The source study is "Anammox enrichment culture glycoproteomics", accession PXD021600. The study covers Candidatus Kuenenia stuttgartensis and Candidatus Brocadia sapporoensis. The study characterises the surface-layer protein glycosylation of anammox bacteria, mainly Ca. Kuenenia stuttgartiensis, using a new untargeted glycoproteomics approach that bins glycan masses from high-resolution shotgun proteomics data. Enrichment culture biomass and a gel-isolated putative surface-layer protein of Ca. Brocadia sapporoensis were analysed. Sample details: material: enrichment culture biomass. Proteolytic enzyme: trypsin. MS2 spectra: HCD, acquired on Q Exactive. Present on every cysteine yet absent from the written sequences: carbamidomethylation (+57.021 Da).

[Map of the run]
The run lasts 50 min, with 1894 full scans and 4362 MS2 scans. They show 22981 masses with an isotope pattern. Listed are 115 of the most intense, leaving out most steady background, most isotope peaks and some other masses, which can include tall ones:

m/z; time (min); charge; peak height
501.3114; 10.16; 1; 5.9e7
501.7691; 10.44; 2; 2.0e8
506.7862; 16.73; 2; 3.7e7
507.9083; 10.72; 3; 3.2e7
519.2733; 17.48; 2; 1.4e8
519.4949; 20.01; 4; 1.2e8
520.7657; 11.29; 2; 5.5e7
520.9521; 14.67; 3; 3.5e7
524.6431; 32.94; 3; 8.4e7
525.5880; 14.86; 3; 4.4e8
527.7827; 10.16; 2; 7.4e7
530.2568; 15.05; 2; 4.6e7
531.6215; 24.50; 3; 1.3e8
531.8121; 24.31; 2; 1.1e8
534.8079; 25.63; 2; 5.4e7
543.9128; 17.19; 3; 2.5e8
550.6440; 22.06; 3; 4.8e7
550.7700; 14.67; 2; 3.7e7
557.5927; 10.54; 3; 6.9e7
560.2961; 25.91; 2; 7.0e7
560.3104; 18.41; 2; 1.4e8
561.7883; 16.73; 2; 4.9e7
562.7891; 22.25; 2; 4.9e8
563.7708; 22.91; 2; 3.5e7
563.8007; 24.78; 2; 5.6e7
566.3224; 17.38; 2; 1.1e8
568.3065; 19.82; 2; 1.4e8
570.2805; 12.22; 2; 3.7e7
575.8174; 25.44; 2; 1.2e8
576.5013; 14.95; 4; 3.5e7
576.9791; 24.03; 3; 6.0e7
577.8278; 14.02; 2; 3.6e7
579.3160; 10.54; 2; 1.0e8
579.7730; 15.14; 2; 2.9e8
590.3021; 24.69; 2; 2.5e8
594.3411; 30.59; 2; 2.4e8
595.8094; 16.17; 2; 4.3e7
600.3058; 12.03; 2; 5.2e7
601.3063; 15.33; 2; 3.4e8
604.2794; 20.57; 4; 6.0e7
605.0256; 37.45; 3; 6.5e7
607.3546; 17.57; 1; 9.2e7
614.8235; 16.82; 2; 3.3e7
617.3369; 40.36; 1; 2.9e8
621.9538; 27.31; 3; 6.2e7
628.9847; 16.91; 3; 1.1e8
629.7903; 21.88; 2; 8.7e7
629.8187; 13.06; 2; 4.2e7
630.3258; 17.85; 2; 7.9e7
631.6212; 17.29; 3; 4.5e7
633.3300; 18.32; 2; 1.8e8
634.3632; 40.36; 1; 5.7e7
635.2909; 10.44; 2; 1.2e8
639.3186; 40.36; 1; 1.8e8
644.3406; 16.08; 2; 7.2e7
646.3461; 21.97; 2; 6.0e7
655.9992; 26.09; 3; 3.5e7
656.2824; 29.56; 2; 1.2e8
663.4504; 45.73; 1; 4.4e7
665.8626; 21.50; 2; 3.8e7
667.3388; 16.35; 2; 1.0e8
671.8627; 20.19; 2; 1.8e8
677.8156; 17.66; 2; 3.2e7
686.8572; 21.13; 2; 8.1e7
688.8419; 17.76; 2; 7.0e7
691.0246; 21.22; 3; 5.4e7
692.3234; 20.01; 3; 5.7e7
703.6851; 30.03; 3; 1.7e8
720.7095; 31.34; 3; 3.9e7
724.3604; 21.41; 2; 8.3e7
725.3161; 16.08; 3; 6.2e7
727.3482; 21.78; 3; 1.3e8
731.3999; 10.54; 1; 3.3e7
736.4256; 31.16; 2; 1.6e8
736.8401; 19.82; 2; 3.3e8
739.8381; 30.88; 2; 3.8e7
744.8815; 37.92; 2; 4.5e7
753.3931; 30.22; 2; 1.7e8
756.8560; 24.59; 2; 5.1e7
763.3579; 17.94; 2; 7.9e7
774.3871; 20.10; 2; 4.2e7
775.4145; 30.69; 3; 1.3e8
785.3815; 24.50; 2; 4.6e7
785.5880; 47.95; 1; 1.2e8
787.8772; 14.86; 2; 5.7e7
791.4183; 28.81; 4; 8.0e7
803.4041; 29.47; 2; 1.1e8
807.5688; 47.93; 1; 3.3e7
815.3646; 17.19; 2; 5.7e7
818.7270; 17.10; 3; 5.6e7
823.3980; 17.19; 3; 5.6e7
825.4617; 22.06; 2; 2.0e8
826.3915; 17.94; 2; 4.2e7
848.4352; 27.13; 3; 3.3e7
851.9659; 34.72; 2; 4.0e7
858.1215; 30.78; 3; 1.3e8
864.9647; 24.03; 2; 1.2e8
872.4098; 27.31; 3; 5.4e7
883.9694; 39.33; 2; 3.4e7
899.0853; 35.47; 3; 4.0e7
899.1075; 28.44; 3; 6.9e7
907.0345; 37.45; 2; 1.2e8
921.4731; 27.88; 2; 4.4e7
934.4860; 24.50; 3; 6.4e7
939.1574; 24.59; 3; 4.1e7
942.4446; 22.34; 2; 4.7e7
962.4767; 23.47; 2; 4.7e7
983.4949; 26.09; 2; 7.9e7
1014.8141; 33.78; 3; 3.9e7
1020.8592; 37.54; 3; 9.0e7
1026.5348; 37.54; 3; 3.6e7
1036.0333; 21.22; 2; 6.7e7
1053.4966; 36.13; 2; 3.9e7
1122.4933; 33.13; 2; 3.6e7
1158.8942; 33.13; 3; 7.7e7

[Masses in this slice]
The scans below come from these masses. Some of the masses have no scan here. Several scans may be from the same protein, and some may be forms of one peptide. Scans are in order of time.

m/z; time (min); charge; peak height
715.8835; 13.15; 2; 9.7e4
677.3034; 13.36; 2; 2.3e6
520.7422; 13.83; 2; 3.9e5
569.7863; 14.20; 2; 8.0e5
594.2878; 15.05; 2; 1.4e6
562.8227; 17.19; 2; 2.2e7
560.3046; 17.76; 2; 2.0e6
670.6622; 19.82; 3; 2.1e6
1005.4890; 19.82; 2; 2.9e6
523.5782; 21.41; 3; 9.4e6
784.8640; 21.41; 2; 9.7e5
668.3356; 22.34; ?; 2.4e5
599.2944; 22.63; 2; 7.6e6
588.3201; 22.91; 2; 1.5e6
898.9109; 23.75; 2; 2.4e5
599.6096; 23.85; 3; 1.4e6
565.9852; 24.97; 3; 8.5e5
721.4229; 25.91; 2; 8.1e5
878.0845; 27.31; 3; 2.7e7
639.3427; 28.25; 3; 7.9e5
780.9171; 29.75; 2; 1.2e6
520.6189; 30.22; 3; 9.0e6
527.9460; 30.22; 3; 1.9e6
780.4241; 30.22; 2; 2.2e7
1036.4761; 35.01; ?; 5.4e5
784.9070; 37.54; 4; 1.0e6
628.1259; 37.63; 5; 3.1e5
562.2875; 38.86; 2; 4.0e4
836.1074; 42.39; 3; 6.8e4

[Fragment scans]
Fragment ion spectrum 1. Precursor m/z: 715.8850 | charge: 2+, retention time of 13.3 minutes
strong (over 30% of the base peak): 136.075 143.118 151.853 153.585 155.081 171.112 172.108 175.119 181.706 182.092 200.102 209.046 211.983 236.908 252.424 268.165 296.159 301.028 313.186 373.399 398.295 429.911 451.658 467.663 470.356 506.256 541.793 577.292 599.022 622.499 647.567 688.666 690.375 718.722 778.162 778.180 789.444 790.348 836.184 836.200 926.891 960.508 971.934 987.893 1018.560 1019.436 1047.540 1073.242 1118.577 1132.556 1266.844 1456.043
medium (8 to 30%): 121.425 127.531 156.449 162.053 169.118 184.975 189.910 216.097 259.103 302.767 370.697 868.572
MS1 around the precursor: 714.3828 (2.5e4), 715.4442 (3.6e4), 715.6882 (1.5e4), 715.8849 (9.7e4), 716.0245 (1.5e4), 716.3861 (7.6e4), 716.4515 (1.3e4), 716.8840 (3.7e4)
Assignments: 506.256: y5 | 577.292: y6 | 690.375: y7 | 789.444: y8 | 960.508: y10 | 1047.540: y11 | 1118.577: y12 | 200.102: b2 | 313.186: b3 | 182.092: b2-H2O | 296.159: b3-NH3 | 172.108: a2 | 216.097: internal ASG | 259.103: internal SGN
Rank 1: QAIASGNVLASQGSK (confidence 99%)

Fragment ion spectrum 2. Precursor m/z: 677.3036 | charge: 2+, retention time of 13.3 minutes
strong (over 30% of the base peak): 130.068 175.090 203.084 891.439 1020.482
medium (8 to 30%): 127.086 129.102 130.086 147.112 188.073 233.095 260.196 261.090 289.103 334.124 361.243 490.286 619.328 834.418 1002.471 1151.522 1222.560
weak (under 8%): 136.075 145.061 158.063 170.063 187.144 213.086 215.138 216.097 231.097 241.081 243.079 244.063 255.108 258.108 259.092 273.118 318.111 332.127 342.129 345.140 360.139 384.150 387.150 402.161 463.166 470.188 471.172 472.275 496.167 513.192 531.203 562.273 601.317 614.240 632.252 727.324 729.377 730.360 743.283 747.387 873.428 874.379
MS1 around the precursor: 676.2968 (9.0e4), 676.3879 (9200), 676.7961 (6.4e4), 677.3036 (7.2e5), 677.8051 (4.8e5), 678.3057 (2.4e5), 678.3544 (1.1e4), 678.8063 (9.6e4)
Assignments: 147.112: y1 | 260.196: y2 | 361.243: y3 | 490.286: y4 | 619.328: y5 | 747.387: y6 | 834.418: y7 | 891.439: y8 | 1020.482: y9 | 1151.522: y10 | 1222.560: y11 | 203.084: b2 | 334.124: b3 | 463.166: b4 | 129.102: y1-H2O | 130.086: y1-NH3 | 472.275: y4-H2O | 601.317: y5-H2O | 729.377: y6-H2O | 730.360: y6-NH3 | 873.428: y8-H2O | 1002.471: y9-H2O | 175.090: a2 | 145.061: internal GS | 187.144: internal TL-CO | 213.086: internal ET-H2O | 215.138: internal TL | 216.097: internal SQ | 231.097: internal ET | 233.095: internal ME-CO | 241.081: internal EE-H2O | 243.079: internal ME-H2O | 255.108: internal GSQ-H2O | 258.108: internal QE | 259.092: internal EE | 261.090: internal ME | 273.118: internal GSQ | 318.111: internal MEG | 332.127: internal AME | 342.129: internal EET-H2O | 345.140: internal SQE | 360.139: internal EET | 387.150: internal QEE | 402.161: internal EGSQ
Rank 1: MAMEGSQEETLK (confidence 99%)

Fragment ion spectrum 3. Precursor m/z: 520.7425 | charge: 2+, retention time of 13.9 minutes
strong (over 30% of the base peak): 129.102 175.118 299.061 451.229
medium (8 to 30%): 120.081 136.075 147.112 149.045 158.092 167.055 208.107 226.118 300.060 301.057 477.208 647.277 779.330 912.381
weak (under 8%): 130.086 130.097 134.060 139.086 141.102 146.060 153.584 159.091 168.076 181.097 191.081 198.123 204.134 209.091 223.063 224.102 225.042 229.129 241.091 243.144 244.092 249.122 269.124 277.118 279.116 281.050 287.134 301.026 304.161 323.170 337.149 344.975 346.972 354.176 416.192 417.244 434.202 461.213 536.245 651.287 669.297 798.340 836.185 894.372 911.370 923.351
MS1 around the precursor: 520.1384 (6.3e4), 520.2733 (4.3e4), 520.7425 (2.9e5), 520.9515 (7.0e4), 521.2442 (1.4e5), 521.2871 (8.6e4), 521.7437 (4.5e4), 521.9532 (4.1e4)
Assignments: 175.118: y1 | 304.161: y2 | 451.229: y3 | 669.297: y4 | 798.340: y5 | 912.381: y6 | 243.144: b2 | 158.092: y1-NH3 | 287.134: y2-NH3 | 434.202: y3-NH3 | 651.287: y4-H2O | 894.372: y6-H2O | 226.118: b2-NH3 | 354.176: b3-H2O | 244.092: internal NE | 249.122: internal FE-CO | 277.118: internal FE | 120.081: imm(F) | 159.091: imm(W)
Rank 1: KNEW[Dioxidation]FER (confidence 90%)

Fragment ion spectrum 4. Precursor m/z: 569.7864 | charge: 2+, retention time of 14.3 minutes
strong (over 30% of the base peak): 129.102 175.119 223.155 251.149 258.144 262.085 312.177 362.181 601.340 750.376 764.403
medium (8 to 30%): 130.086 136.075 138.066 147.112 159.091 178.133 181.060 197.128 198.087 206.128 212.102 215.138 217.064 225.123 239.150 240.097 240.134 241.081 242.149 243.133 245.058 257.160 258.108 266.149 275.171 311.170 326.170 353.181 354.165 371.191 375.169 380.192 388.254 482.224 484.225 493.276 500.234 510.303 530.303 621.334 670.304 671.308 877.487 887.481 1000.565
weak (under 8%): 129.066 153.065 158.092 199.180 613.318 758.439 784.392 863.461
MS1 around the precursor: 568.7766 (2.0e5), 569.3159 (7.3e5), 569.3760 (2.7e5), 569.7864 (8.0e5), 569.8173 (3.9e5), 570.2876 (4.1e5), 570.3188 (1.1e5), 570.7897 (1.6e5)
Assignments: 175.119: y1 | 530.303: y5 | 601.340: y6 | 764.403: y7 | 877.487: y8 | 262.085: b2 | 375.169: b3 | 158.092: y1-NH3 | 198.087: b2-CH4SO | 245.058: b2-NH3 | 311.170: b3-CH4SO | 136.075: imm(Y)
Rank 1: M[Oxidation]NIYAGNLAR (confidence 99%)

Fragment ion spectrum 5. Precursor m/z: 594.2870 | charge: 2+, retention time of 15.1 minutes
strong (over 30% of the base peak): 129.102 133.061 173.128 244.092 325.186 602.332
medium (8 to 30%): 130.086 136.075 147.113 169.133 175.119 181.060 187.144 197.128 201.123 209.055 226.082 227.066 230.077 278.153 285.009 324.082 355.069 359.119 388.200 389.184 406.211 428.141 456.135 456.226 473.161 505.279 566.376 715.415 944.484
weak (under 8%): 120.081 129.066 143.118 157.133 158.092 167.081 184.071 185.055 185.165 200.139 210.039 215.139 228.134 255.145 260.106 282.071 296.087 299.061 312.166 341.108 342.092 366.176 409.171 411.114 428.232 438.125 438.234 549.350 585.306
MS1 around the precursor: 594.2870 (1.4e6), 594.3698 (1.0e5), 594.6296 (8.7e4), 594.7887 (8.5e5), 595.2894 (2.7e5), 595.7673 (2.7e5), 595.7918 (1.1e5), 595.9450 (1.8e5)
Assignments: 147.113: y1 | 278.153: y2 | 406.211: y3 | 505.279: y4 | 602.332: y5 | 715.415: y6 | 944.484: y8 | 244.092: b2 | 359.119: b3 | 473.161: b4 | 129.102: y1-H2O | 130.086: y1-NH3 | 388.200: y3-H2O | 389.184: y3-NH3 | 585.306: y5-NH3 | 226.082: b2-H2O | 227.066: b2-NH3 | 341.108: b3-H2O | 342.092: b3-NH3 | 456.135: b4-NH3 | 325.186: internal NIP | 456.226: internal PVQM
Rank 1: DQDNIPVQMK (confidence 99%)

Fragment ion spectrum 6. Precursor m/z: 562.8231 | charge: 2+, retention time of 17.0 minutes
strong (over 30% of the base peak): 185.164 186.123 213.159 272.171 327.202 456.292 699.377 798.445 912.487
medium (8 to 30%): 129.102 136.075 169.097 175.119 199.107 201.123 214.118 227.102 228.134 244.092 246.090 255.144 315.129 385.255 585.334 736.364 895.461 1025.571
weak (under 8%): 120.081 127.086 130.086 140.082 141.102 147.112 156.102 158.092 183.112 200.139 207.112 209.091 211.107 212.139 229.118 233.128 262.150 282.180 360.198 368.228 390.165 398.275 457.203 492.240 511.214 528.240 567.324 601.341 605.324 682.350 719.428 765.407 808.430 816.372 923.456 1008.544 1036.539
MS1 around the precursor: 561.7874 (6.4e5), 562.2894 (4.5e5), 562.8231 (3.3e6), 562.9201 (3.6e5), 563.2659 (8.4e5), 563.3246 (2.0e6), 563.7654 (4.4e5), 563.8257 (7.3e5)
Assignments: 175.119: y1 | 272.171: y2 | 385.255: y3 | 456.292: y4 | 585.334: y5 | 699.377: y6 | 798.445: y7 | 912.487: y8 | 1025.571: y9 | 213.159: b2 | 327.202: b3 | 158.092: y1-NH3 | 255.144: y2-NH3 | 368.228: y3-NH3 | 567.324: y5-H2O | 682.350: y6-NH3 | 895.461: y8-NH3 | 1008.544: y9-NH3 | 185.164: a2 | 186.123: internal NV-CO | 200.139: internal LN-CO | 214.118: internal NV | 228.134: internal LN | 244.092: internal NE | 282.180: internal ALP | 315.129: internal NEA | 457.203: internal NVNE
Rank 1: VLNVNEALPR (confidence 99%)

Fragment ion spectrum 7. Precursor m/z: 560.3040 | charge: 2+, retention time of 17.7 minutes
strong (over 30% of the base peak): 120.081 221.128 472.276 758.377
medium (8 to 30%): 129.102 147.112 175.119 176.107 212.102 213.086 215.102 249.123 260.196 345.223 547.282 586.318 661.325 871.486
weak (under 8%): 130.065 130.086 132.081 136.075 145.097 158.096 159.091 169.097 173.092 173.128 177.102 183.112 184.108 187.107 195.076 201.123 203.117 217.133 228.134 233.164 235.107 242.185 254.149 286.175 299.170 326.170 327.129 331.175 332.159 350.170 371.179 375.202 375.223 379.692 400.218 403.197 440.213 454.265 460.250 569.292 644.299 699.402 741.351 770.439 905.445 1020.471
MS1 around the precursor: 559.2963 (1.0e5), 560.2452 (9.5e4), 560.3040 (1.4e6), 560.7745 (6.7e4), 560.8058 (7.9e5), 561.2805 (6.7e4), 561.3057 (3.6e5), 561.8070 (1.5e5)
Assignments: 147.112: y1 | 260.196: y2 | 375.223: y3 | 472.276: y4 | 586.318: y5 | 699.402: y6 | 770.439: y7 | 871.486: y8 | 249.123: b2 | 350.170: b3 | 129.102: y1-H2O | 130.086: y1-NH3 | 242.185: y2-H2O | 454.265: y4-H2O | 569.292: y5-NH3 | 332.159: b3-H2O | 403.197: b4-H2O | 221.128: a2 | 145.097: internal TA-CO | 173.092: internal TA | 184.108: internal NP-CO | 212.102: internal NP | 213.086: internal PD | 228.134: internal LN | 286.175: internal TAL | 299.170: internal ALN | 326.170: internal PDL | 327.129: internal NPD | 400.218: internal TALN | 440.213: internal LNPD | 120.081: imm(F)
Rank 1: TFTALNPDLK (confidence 99%)

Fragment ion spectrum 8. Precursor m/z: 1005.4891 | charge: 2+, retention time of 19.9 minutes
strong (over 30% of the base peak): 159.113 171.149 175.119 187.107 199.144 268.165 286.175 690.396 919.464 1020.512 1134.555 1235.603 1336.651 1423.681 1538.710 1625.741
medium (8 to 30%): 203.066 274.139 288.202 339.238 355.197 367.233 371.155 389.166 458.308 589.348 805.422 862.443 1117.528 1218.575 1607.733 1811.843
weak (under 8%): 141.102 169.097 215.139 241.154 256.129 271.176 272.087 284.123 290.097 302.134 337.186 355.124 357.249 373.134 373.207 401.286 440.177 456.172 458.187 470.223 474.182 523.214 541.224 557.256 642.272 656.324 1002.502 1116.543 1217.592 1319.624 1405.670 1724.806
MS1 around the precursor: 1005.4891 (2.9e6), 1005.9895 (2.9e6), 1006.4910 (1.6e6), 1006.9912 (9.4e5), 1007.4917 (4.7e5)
Assignments: 175.119: y1 | 288.202: y2 | 401.286: y3 | 458.308: y4 | 589.348: y5 | 690.396: y6 | 805.422: y7 | 862.443: y8 | 919.464: y9 | 1020.512: y10 | 1134.555: y11 | 1235.603: y12 | 1336.651: y13 | 1423.681: y14 | 1538.710: y15 | 1625.741: y16 | 1724.806: y17 | 1811.843: y18 | 199.144: b2 | 286.175: b3 | 271.176: y2-NH3 | 1002.502: y10-H2O | 1116.543: y11-H2O | 1117.528: y11-NH3 | 1217.592: y12-H2O | 1218.575: y12-NH3 | 1319.624: y13-NH3 | 1405.670: y14-H2O | 1607.733: y16-H2O | 268.165: b3-H2O | 367.233: b4-H2O | 656.324: b7-H2O | 171.149: a2 | 159.113: internal VS-CO | 169.097: internal VS-H2O | 187.107: internal VS | 203.066: internal SD | 256.129: internal SVS-H2O | 272.087: internal SDS-H2O | 274.139: internal SVS | 284.123: internal VSD-H2O | 290.097: internal SDS | 302.134: internal VSD | 373.207: internal VSVS | 389.166: internal SVSD
Rank 1: VVSVSDSTTNTGGDTMGIIR (confidence 99%)

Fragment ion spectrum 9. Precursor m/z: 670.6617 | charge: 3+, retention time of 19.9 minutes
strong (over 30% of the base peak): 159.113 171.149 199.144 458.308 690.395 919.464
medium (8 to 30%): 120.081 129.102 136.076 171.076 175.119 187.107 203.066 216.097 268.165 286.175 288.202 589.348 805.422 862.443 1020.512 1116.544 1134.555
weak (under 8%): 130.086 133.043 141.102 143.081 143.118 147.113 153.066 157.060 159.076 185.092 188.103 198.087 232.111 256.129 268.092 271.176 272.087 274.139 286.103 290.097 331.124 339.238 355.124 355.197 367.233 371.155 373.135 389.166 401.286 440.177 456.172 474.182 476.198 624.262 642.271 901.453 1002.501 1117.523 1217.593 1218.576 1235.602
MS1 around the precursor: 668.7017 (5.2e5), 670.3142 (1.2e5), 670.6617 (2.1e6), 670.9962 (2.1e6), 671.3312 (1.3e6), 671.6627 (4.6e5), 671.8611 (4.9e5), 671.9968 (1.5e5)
The same neutral mass as scan 8, at another charge and at about the same time. Shared peaks include scan 8's y5, y6, y7, y8, y9, y10, y11 and y12.
Assignments: 175.119: y1 | 288.202: y2 | 401.286: y3 | 458.308: y4 | 589.348: y5 | 690.395: y6 | 805.422: y7 | 862.443: y8 | 919.464: y9 | 1020.512: y10 | 1134.555: y11 | 1235.602: y12 | 199.144: b2 | 286.175: b3 | 271.176: y2-NH3 | 901.453: y9-H2O | 1002.501: y10-H2O | 1116.544: y11-H2O | 1117.523: y11-NH3 | 1217.593: y12-H2O | 1218.576: y12-NH3 | 268.165: b3-H2O | 367.233: b4-H2O | 171.149: a2 | 159.076: internal TG | 159.113: internal VS-CO | 187.107: internal VS | 188.103: internal TN-CO | 198.087: internal TN-H2O | 203.066: internal SD | 216.097: internal TN | 256.129: internal SVS-H2O | 272.087: internal SDS-H2O | 274.139: internal SVS | 290.097: internal SDS | 331.124: internal TGGD | 389.166: internal SVSD
Rank 1: VVSVSDSTTNTGGDTMGIIR (confidence 99%)

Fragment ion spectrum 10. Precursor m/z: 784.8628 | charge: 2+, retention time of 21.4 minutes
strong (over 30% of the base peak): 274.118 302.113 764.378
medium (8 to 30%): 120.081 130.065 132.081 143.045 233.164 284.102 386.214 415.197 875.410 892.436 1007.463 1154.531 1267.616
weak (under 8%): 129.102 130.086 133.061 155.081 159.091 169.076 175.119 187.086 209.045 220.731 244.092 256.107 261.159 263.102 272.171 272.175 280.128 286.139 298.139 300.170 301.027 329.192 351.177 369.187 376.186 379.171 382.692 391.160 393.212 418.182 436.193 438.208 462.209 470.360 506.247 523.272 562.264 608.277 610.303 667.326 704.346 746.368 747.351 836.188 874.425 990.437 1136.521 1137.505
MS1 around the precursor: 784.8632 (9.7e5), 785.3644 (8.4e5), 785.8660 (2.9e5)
Assignments: 175.119: y1 | 329.192: y3 | 386.214: y4 | 523.272: y5 | 610.303: y6 | 667.326: y7 | 764.378: y8 | 382.692: y8++ | 892.436: y9 | 1007.463: y10 | 1154.531: y11 | 1267.616: y12 | 302.113: b2 | 415.197: b3 | 562.264: b4 | 369.187: y4-NH3 | 506.247: y5-NH3 | 746.368: y8-H2O | 747.351: y8-NH3 | 874.425: y9-H2O | 875.410: y9-NH3 | 438.208: y9-NH3++ | 990.437: y10-NH3 | 1136.521: y11-H2O | 1137.505: y11-NH3 | 284.102: b2-H2O | 274.118: a2 | 155.081: internal PG | 233.164: internal LF-CO | 244.092: internal DQ | 261.159: internal LF | 263.102: internal FD | 272.175: internal WL-CO | 300.170: internal WL | 376.186: internal LFD | 379.171: internal PGSH | 391.160: internal FDQ | 436.193: internal PGSHG | 120.081: imm(F) | 159.091: imm(W)
Rank 1: DWLFDQPGSHGPGR (confidence 99%)

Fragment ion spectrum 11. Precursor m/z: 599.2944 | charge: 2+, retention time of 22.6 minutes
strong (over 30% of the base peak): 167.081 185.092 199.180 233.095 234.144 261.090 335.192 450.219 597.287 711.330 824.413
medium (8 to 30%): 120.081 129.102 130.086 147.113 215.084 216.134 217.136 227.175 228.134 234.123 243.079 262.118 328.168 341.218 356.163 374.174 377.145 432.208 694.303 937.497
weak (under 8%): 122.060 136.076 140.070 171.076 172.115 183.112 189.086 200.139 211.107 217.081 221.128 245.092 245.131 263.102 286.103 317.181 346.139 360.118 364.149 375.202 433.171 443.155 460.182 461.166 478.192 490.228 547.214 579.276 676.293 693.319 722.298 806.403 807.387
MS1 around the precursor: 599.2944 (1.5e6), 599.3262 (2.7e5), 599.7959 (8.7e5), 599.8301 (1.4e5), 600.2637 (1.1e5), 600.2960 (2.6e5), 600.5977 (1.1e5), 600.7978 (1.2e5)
Assignments: 147.113: y1 | 234.144: y2 | 335.192: y3 | 450.219: y4 | 597.287: y5 | 711.330: y6 | 824.413: y7 | 937.497: y8 | 261.090: b2 | 374.174: b3 | 129.102: y1-H2O | 130.086: y1-NH3 | 216.134: y2-H2O | 317.181: y3-H2O | 432.208: y4-H2O | 579.276: y5-H2O | 693.319: y6-H2O | 694.303: y6-NH3 | 806.403: y7-H2O | 807.387: y7-NH3 | 243.079: b2-H2O | 233.095: a2 | 171.076: internal TS-H2O | 189.086: internal TS | 199.180: internal LL-CO | 200.139: internal LN-CO | 217.081: internal DT | 217.136: internal ML-CO | 227.175: internal LL | 228.134: internal LN | 234.123: internal NF-CO | 245.131: internal ML | 262.118: internal NF | 263.102: internal FD | 341.218: internal LLN | 346.139: internal FDT-H2O | 364.149: internal FDT | 375.202: internal LNF | 377.145: internal NFD | 478.192: internal NFDT | 490.228: internal LNFD | 120.081: imm(F)
Rank 1: EMLLNFDTSK (confidence 99%)

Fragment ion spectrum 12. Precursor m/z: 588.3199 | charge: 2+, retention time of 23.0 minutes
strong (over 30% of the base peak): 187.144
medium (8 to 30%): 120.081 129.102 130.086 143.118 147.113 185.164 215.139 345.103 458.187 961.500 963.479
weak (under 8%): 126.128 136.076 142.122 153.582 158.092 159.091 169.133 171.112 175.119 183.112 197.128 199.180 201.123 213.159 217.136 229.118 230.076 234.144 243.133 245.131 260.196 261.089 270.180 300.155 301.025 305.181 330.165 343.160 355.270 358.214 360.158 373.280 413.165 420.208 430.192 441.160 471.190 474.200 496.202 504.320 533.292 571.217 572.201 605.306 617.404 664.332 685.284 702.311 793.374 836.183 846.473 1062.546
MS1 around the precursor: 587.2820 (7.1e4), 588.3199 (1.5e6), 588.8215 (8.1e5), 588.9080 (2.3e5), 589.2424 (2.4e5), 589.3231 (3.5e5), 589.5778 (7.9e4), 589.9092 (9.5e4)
Assignments: 147.113: y1 | 234.144: y2 | 305.181: y3 | 420.208: y4 | 533.292: y5 | 664.332: y6 | 793.374: y7 | 963.479: y9 | 1062.546: y10 | 213.159: b2 | 270.180: b3 | 129.102: y1-H2O | 130.086: y1-NH3 | 185.164: a2 | 300.155: internal GIE | 360.158: internal MLD
Rank 1: IVGIEMLDASK (confidence 99%)

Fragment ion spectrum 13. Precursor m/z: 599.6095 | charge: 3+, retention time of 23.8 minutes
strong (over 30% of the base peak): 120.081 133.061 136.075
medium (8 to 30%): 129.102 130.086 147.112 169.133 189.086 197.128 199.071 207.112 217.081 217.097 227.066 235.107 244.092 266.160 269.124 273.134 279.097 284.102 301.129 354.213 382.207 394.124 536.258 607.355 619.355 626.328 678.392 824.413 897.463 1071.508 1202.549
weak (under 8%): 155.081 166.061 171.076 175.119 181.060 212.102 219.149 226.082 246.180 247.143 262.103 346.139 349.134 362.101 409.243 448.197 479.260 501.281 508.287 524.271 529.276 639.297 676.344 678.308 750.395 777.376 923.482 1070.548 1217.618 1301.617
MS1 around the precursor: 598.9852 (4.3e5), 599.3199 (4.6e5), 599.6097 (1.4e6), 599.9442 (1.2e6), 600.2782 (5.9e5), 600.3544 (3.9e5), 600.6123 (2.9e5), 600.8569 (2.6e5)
Assignments: 133.061: y1 | 262.103: y2 | 349.134: y3 | 266.160: b2 | 508.287: b4 | 607.355: b5 | 678.392: b6 | 1071.508: b9 | 536.258: b9++ | 1202.549: b10 | 1301.617: b11 | 244.092: y2-H2O | 362.101: internal DDM | 394.124: internal YDD | 120.081: imm(F) | 136.075: imm(Y)
Rank 1: HKLEVAYDDMVFSEN (confidence 99%)
Another precursor seems to contribute: VPPGGGLFFVGKDDYVK, 3+, precursor 598.98. Ions: 147.112: y1 | 197.128: b2 | 246.180: y2 | 409.243: y3 | 524.271: y4 | 639.297: y5 | 824.413: y7 | 923.482: y8 | 1070.548: y9 | 1217.618: y10

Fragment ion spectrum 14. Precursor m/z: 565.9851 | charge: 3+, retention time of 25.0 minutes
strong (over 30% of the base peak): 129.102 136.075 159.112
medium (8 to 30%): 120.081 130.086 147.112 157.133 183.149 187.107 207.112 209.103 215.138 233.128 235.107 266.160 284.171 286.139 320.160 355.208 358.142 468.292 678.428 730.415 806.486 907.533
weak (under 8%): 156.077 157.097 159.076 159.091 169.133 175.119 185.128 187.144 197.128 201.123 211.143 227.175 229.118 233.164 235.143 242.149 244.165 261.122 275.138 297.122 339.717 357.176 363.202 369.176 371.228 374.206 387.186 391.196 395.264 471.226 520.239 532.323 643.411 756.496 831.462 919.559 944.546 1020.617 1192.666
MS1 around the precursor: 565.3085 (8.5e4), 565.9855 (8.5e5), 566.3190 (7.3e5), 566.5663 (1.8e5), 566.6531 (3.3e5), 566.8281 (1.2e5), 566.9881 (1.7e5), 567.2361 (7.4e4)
Assignments: 147.112: y1 | 284.171: y2 | 355.208: y3 | 468.292: y4 | 678.428: y6 | 339.717: y6++ | 806.486: y8 | 907.533: y9 | 1020.617: y10 | 1192.666: y12 | 157.097: b2 | 320.160: b3 | 391.196: b4 | 130.086: y1-NH3 | 266.160: y2-H2O | 129.102: a2 | 363.202: a4 | 157.133: internal AI-CO | 159.076: internal TG | 183.149: internal PL-CO | 185.128: internal AI | 187.144: internal IT-CO | 197.128: internal IT-H2O | 201.123: internal DI-CO | 207.112: internal YA-CO | 209.103: internal AH | 211.143: internal PL | 215.138: internal IT | 227.175: internal LL | 229.118: internal DI | 235.107: internal YA | 242.149: internal AIG | 286.139: internal IGD | 357.176: internal AIGD | 387.186: internal GDIT | 395.264: internal APLL | 532.323: internal PLLAH | 136.075: imm(Y)
Rank 1: GVYAIGDITGAPLLAHK (confidence 99%)

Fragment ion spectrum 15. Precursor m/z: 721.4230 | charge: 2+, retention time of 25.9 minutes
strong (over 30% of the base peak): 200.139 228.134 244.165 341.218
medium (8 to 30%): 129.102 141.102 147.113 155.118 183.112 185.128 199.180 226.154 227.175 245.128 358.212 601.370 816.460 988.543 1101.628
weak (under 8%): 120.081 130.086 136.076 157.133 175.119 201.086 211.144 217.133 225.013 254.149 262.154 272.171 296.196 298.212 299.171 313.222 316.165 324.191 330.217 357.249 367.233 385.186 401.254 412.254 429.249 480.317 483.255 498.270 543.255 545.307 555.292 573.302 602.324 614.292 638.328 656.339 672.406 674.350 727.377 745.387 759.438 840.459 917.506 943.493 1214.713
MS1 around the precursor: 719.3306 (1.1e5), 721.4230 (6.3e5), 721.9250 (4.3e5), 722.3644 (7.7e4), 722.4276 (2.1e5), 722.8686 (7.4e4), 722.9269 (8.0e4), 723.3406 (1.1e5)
Assignments: 147.113: y1 | 244.165: y2 | 357.249: y3 | 601.370: y5 | 672.406: y6 | 759.438: y7 | 816.460: y8 | 917.506: y9 | 988.543: y10 | 1101.628: y11 | 1214.713: y12 | 228.134: b2 | 341.218: b3 | 129.102: y1-H2O | 130.086: y1-NH3 | 226.154: y2-H2O | 324.191: b3-NH3 | 200.139: a2 | 313.222: a3 | 157.133: internal LA-CO | 185.128: internal LA | 199.180: internal II-CO | 211.144: internal IP | 217.133: internal PF-CO | 227.175: internal II | 245.128: internal PF | 298.212: internal ILA | 316.165: internal APF | 358.212: internal PFI | 429.249: internal APFI | 120.081: imm(F)
Rank 1: NIILATGSAPFIPK (confidence 99%)

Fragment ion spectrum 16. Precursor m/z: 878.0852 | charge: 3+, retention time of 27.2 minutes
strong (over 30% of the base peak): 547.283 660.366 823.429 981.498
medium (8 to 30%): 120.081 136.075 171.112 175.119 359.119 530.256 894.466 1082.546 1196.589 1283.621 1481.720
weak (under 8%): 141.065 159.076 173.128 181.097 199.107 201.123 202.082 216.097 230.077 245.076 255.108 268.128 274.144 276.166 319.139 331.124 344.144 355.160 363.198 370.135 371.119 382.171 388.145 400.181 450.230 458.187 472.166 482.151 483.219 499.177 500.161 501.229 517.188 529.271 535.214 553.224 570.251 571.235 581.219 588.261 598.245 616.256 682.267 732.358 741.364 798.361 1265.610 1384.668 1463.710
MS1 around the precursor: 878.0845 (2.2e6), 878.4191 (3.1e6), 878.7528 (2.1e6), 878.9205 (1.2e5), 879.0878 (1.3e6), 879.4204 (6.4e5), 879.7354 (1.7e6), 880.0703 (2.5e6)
Assignments: none
Rank 1: no peptide assigned

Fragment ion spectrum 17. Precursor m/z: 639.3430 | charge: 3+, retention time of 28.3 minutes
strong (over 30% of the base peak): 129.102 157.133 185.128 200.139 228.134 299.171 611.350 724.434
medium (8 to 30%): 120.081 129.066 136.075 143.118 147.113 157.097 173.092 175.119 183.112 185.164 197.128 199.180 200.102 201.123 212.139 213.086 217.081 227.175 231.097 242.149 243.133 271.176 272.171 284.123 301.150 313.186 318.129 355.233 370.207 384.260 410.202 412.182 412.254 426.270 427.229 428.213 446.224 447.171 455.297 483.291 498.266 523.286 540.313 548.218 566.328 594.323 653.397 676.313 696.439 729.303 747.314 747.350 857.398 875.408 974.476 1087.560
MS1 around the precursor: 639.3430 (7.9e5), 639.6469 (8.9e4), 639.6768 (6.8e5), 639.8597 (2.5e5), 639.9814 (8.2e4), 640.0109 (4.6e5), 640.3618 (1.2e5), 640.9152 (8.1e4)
Assignments: 175.119: y1 | 129.066: b2 | 200.102: b3 | 313.186: b4 | 412.254: b5 | 483.291: b6 | 271.176: y2-NH3 | 384.260: a5 | 455.297: a6 | 136.075: imm(Y)
Rank 1: AGAIVAPINYELTEEGIR (confidence 65%)

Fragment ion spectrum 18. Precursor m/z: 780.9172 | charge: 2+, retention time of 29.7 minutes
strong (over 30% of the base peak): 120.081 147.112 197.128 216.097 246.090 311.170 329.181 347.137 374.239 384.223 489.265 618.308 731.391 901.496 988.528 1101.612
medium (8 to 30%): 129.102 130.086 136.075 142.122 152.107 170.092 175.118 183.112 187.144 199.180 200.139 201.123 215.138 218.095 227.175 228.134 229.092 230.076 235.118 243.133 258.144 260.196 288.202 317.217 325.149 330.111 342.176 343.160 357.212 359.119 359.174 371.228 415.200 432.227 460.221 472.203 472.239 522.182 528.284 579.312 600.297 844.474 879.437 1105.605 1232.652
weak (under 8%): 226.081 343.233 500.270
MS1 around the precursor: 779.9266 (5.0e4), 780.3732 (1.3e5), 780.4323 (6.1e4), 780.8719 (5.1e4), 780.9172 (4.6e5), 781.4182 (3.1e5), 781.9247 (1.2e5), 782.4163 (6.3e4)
Assignments: 147.112: y1 | 260.196: y2 | 374.239: y3 | 489.265: y4 | 618.308: y5 | 731.391: y6 | 844.474: y7 | 901.496: y8 | 988.528: y9 | 1101.612: y10 | 1232.652: y11 | 215.138: b2 | 329.181: b3 | 460.221: b4 | 129.102: y1-H2O | 130.086: y1-NH3 | 357.212: y3-NH3 | 472.239: y4-NH3 | 600.297: y5-H2O | 197.128: b2-H2O | 311.170: b3-H2O | 187.144: a2 | 432.227: a4 | 183.112: internal LS-H2O | 199.180: internal IL-CO | 200.139: internal NL-CO | 201.123: internal LS | 216.097: internal TN | 218.095: internal NM-CO | 227.175: internal IL | 228.134: internal NL | 230.076: internal N[Deamidated]N | 243.133: internal LE | 246.090: internal NM | 258.144: internal LSG | 343.160: internal N[Deamidated]NL | 347.137: internal TNM | 359.119: internal EN[Deamidated]N | 359.174: internal NML | 371.228: internal LSGI | 472.203: internal LEN[Deamidated]N
Rank 1: LTNMLSGILEN[Deamidated]NLK (confidence 95%)

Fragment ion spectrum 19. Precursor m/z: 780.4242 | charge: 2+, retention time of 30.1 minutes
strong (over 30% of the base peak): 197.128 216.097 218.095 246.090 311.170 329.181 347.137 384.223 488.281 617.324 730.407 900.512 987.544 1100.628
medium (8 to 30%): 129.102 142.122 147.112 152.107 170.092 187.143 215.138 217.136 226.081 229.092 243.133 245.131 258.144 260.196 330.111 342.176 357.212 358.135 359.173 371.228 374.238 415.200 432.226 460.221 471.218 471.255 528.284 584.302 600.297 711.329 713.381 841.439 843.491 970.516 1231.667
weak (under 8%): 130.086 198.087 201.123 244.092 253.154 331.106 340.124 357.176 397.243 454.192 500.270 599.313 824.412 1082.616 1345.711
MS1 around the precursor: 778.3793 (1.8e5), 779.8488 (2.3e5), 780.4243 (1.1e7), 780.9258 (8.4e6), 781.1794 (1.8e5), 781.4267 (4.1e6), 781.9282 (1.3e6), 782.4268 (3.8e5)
Compared with scan 18, this peptide measures about 0.99 Da lighter. Recurring here: that scan's b2, b3, b4, y1, y2 and y3. Moved by the same mass: that scan's y4 to 488.281, y5 to 617.324, y6 to 730.407, y7 to 843.491, y8 to 900.512.
Assignments: 147.112: y1 | 260.196: y2 | 374.238: y3 | 488.281: y4 | 617.324: y5 | 730.407: y6 | 843.491: y7 | 900.512: y8 | 987.544: y9 | 1100.628: y10 | 1231.667: y11 | 1345.711: y12 | 215.138: b2 | 329.181: b3 | 460.221: b4 | 129.102: y1-H2O | 130.086: y1-NH3 | 357.212: y3-NH3 | 471.255: y4-NH3 | 599.313: y5-H2O | 600.297: y5-NH3 | 713.381: y6-NH3 | 970.516: y9-NH3 | 1082.616: y10-H2O | 197.128: b2-H2O | 311.170: b3-H2O | 187.143: a2 | 432.226: a4 | 198.087: internal TN-H2O | 201.123: internal LS | 216.097: internal TN | 217.136: internal ML-CO | 218.095: internal NM-CO | 226.081: internal EN-H2O | 229.092: internal NN | 243.133: internal LE | 244.092: internal EN | 245.131: internal ML | 246.090: internal NM | 258.144: internal LSG | 340.124: internal ENN-H2O | 342.176: internal NNL | 347.137: internal TNM | 357.176: internal LEN | 358.135: internal ENN | 359.173: internal NML | 371.228: internal LSGI | 471.218: internal LENN
Rank 1: LTNMLSGILENNLK (confidence 99%)

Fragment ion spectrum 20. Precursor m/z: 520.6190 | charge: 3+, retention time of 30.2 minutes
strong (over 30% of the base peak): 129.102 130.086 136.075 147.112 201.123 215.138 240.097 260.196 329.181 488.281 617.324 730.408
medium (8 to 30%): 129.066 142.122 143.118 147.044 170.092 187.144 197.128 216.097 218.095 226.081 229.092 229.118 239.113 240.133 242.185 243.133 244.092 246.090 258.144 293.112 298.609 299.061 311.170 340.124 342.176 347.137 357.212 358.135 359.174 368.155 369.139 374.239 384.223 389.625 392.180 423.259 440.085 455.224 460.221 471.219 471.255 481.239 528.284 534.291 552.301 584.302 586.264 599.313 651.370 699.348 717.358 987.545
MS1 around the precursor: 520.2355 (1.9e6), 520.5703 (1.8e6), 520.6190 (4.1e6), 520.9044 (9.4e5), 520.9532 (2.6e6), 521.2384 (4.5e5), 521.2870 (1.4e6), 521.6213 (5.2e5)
Same neutral mass as scan 19, in a different charge state and at about the same time. The peaks in common include scan 19's b4, y1, y2, y3, y4, y5, y6 and y9.
Assignments: 147.112: y1 | 260.196: y2 | 374.239: y3 | 488.281: y4 | 617.324: y5 | 730.408: y6 | 987.545: y9 | 215.138: b2 | 329.181: b3 | 460.221: b4 | 717.358: b7 | 129.102: y1-H2O | 130.086: y1-NH3 | 242.185: y2-H2O | 357.212: y3-NH3 | 471.255: y4-NH3 | 599.313: y5-H2O | 197.128: b2-H2O | 311.170: b3-H2O | 699.348: b7-H2O | 187.144: a2 | 201.123: internal LS | 216.097: internal TN | 218.095: internal NM-CO | 226.081: internal EN-H2O | 229.092: internal NN | 240.133: internal LSG-H2O | 243.133: internal LE | 244.092: internal EN | 246.090: internal NM | 258.144: internal LSG | 340.124: internal ENN-H2O | 342.176: internal NNL | 347.137: internal TNM | 358.135: internal ENN | 359.174: internal NML | 471.219: internal LENN
Rank 1: LTNMLSGILENNLK (confidence 99%)

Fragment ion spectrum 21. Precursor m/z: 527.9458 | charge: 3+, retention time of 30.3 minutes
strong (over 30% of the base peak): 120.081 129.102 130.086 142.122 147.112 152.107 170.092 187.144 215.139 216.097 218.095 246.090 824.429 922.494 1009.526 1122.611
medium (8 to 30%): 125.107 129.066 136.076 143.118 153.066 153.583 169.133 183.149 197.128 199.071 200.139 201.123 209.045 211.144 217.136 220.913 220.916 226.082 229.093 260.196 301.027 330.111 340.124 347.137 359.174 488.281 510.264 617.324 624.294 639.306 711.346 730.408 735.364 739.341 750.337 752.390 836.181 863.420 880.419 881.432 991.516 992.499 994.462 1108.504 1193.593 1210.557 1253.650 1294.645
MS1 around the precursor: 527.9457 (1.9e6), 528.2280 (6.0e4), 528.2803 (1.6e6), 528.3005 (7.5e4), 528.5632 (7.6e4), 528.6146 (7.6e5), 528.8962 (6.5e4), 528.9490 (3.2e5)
Relative to scan 20, this peptide measures about 21.98 Da heavier. The peaks in common include scan 20's b2, y1, y2 and y4. Moved by the same mass: that scan's y5 to 639.306, y6 to 752.390, y9 to 1009.526.
Assignments: 147.112: y1 | 260.196: y2 | 488.281: y4 | 639.306: y5 | 752.390: y6 | 922.494: y8 | 1009.526: y9 | 1122.611: y10 | 1253.650: y11 | 215.139: b2 | 129.102: y1-H2O | 130.086: y1-NH3 | 735.364: y6-NH3 | 991.516: y9-H2O | 992.499: y9-NH3 | 197.128: b2-H2O | 187.144: a2 | 347.137: internal TNM | 359.174: internal NML
Rank 1: LTNMLSGILENNLK with a sodium ion in place of a proton (+21.982 Da); the site is not settled (confidence 90%)

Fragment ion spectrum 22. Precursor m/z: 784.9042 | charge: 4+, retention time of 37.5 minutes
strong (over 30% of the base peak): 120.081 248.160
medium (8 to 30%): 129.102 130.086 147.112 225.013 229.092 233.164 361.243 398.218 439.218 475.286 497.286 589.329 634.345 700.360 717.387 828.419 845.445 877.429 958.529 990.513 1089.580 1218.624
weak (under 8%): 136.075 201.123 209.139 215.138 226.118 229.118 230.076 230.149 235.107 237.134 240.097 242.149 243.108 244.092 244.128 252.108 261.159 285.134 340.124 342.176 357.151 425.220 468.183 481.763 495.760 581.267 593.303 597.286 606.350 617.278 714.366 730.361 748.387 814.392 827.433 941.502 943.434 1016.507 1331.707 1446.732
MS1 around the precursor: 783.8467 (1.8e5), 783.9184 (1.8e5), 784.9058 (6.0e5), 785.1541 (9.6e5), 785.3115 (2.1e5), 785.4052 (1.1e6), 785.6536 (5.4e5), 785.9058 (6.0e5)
Assignments: 147.112: y1 | 248.160: y2 | 361.243: y3 | 475.286: y4 | 589.329: y5 | 717.387: y6 | 845.445: y7 | 958.529: y8 | 261.159: b2 | 398.218: b3 | 497.286: b4 | 634.345: b5 | 748.387: b6 | 877.429: b7 | 439.218: b7++ | 990.513: b8 | 495.760: b8++ | 1089.580: b9 | 1218.624: b10 | 1331.707: b11 | 1446.732: b12 | 1016.507: b17++ | 129.102: y1-H2O | 130.086: y1-NH3 | 230.149: y2-H2O | 700.360: y6-NH3 | 827.433: y7-H2O | 828.419: y7-NH3 | 941.502: y8-NH3 | 233.164: a2 | 606.350: a5 | 201.123: internal VE-CO | 209.139: internal HV-CO | 215.138: internal IT | 229.092: internal NN | 229.118: internal VE | 230.076: internal ND | 237.134: internal HV | 242.149: internal LQ | 243.108: internal QN | 244.092: internal NE | 244.128: internal DK | 252.108: internal HN | 285.134: internal FH | 342.176: internal NNI | 357.151: internal QNN | 120.081: imm(F)
Rank 1: IFHVHNELVELDKEVNDFLQQNNITK (confidence 99%)

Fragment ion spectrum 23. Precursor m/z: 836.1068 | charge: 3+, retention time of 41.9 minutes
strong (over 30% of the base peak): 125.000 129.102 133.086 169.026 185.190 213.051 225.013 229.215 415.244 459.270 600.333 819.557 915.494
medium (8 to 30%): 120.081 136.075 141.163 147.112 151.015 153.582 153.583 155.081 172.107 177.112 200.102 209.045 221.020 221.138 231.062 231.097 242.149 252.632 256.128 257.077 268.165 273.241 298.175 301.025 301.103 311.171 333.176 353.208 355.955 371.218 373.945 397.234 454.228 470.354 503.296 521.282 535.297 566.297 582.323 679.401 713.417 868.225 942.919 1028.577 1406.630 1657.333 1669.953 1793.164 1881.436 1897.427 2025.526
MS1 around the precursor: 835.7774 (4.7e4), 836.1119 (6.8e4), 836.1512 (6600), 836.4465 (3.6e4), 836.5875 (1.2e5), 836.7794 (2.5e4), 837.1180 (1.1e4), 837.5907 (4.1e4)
Assignments: none
Rank 1: unknown
Seems to contain ions of: LQGHVNINTATEAQLAMLPGIGEK, 3+, precursor 835.78. Ions: 147.112: y1 | 242.149: b2 | 333.176: y3 | 535.297: b5 | 600.333: y6 | 713.417: y7 | 915.494: y9 | 1028.577: y10

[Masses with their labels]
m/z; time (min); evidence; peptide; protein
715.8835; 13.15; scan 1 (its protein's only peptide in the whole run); QAIASGNVLASQGSK; Organic solvent tolerance-like N-terminal domain-containing protein (A0A2C9CC92) (rests on one peptide)
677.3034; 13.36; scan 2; MAMEGSQEETLK; c556
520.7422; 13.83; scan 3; KNEW[Dioxidation]FER; c556
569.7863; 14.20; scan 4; M[Oxidation]NIYAGNLAR; rdb1
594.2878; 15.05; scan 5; DQDNIPVQMK; Uncharacterized protein (A0A2C9CKI2)
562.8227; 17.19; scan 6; VLNVNEALPR; rdb1
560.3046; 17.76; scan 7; TFTALNPDLK; Uncharacterized protein (A0A2C9CKI2)
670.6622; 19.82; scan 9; VVSVSDSTTNTGGDTMGIIR; Uncharacterized protein (Q1PVQ6)
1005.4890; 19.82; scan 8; VVSVSDSTTNTGGDTMGIIR; Uncharacterized protein (Q1PVQ6)
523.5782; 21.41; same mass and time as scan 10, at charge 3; DWLFDQPGSHGPGR; c556
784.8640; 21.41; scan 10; DWLFDQPGSHGPGR; c556
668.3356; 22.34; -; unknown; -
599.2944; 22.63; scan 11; EMLLNFDTSK; Uncharacterized protein (Q1PXG4)
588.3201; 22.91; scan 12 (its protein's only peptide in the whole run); IVGIEMLDASK; DUF2283 domain-containing protein (Q1PYU9) (rests on one peptide)
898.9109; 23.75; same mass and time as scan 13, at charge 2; HKLEVAYDDMVFSEN; Uncharacterized protein (Q1PXG4)
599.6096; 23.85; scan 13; HKLEVAYDDMVFSEN; Uncharacterized protein (Q1PXG4)
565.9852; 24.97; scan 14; GVYAIGDITGAPLLAHK; pdhD
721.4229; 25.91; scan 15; NIILATGSAPFIPK; pdhD
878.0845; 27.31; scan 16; unknown; -
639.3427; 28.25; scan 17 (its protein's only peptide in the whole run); AGAIVAPINYELTEEGIR (uncertain); CaiC, if the peptide is right (rests on one peptide)
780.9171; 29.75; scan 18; LTNMLSGILEN[Deamidated]NLK; c556
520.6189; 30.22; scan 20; LTNMLSGILENNLK; c556
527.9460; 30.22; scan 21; LTNMLSGILENNLK plus a sodium ion in place of a proton (+21.982 Da), site not determined; c556
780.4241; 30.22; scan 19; LTNMLSGILENNLK; c556
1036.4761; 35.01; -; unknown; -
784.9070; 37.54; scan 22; IFHVHNELVELDKEVNDFLQQNNITK; Uncharacterized protein (Q1PVQ6)
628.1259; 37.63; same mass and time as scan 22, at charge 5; IFHVHNELVELDKEVNDFLQQNNITK; Uncharacterized protein (Q1PVQ6)
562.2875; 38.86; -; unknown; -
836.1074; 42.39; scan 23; unknown; -

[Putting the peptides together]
- Scans 2, 3, 10, 18, 19, 20 and 21: 4 peptides of Conserved hypothetical (Monoheme) protein (c556, Q1PZD3, Kuenenia stuttgartiensis). These scans cover residues 58-71, 98-104, 139-150 and 169-182 of its 182 residues.
- Scans 4 and 6: 2 peptides of RNA binding protein (rdb1, Q1PYP7, Kuenenia stuttgartiensis). These scans cover residues 1-10 and 71-80 of its 126 residues.
- Scans 5 and 7: 2 peptides of Uncharacterized protein (KsCSTR_28500, A0A2C9CKI2, Kuenenia stuttgartiensis). These scans cover residues 29-38 and 102-111 of its 119 residues.
- Scans 8, 9 and 22: 2 peptides of Uncharacterized protein (KsCSTR_48360, Q1PVQ6, Kuenenia stuttgartiensis). These scans cover residues 13-58 of its 64 residues.
- Scans 11 and 13: 2 peptides of Uncharacterized protein (KsCSTR_42190, Q1PXG4, Kuenenia stuttgartiensis). These scans cover residues 49-58 and 133-147 of its 147 residues.
- Scans 14 and 15: 2 peptides of Dihydrolipoyl dehydrogenase (pdhD, A0A2C9CK68, Kuenenia stuttgartiensis). These scans cover residues 141-154 and 310-326 of its 474 residues.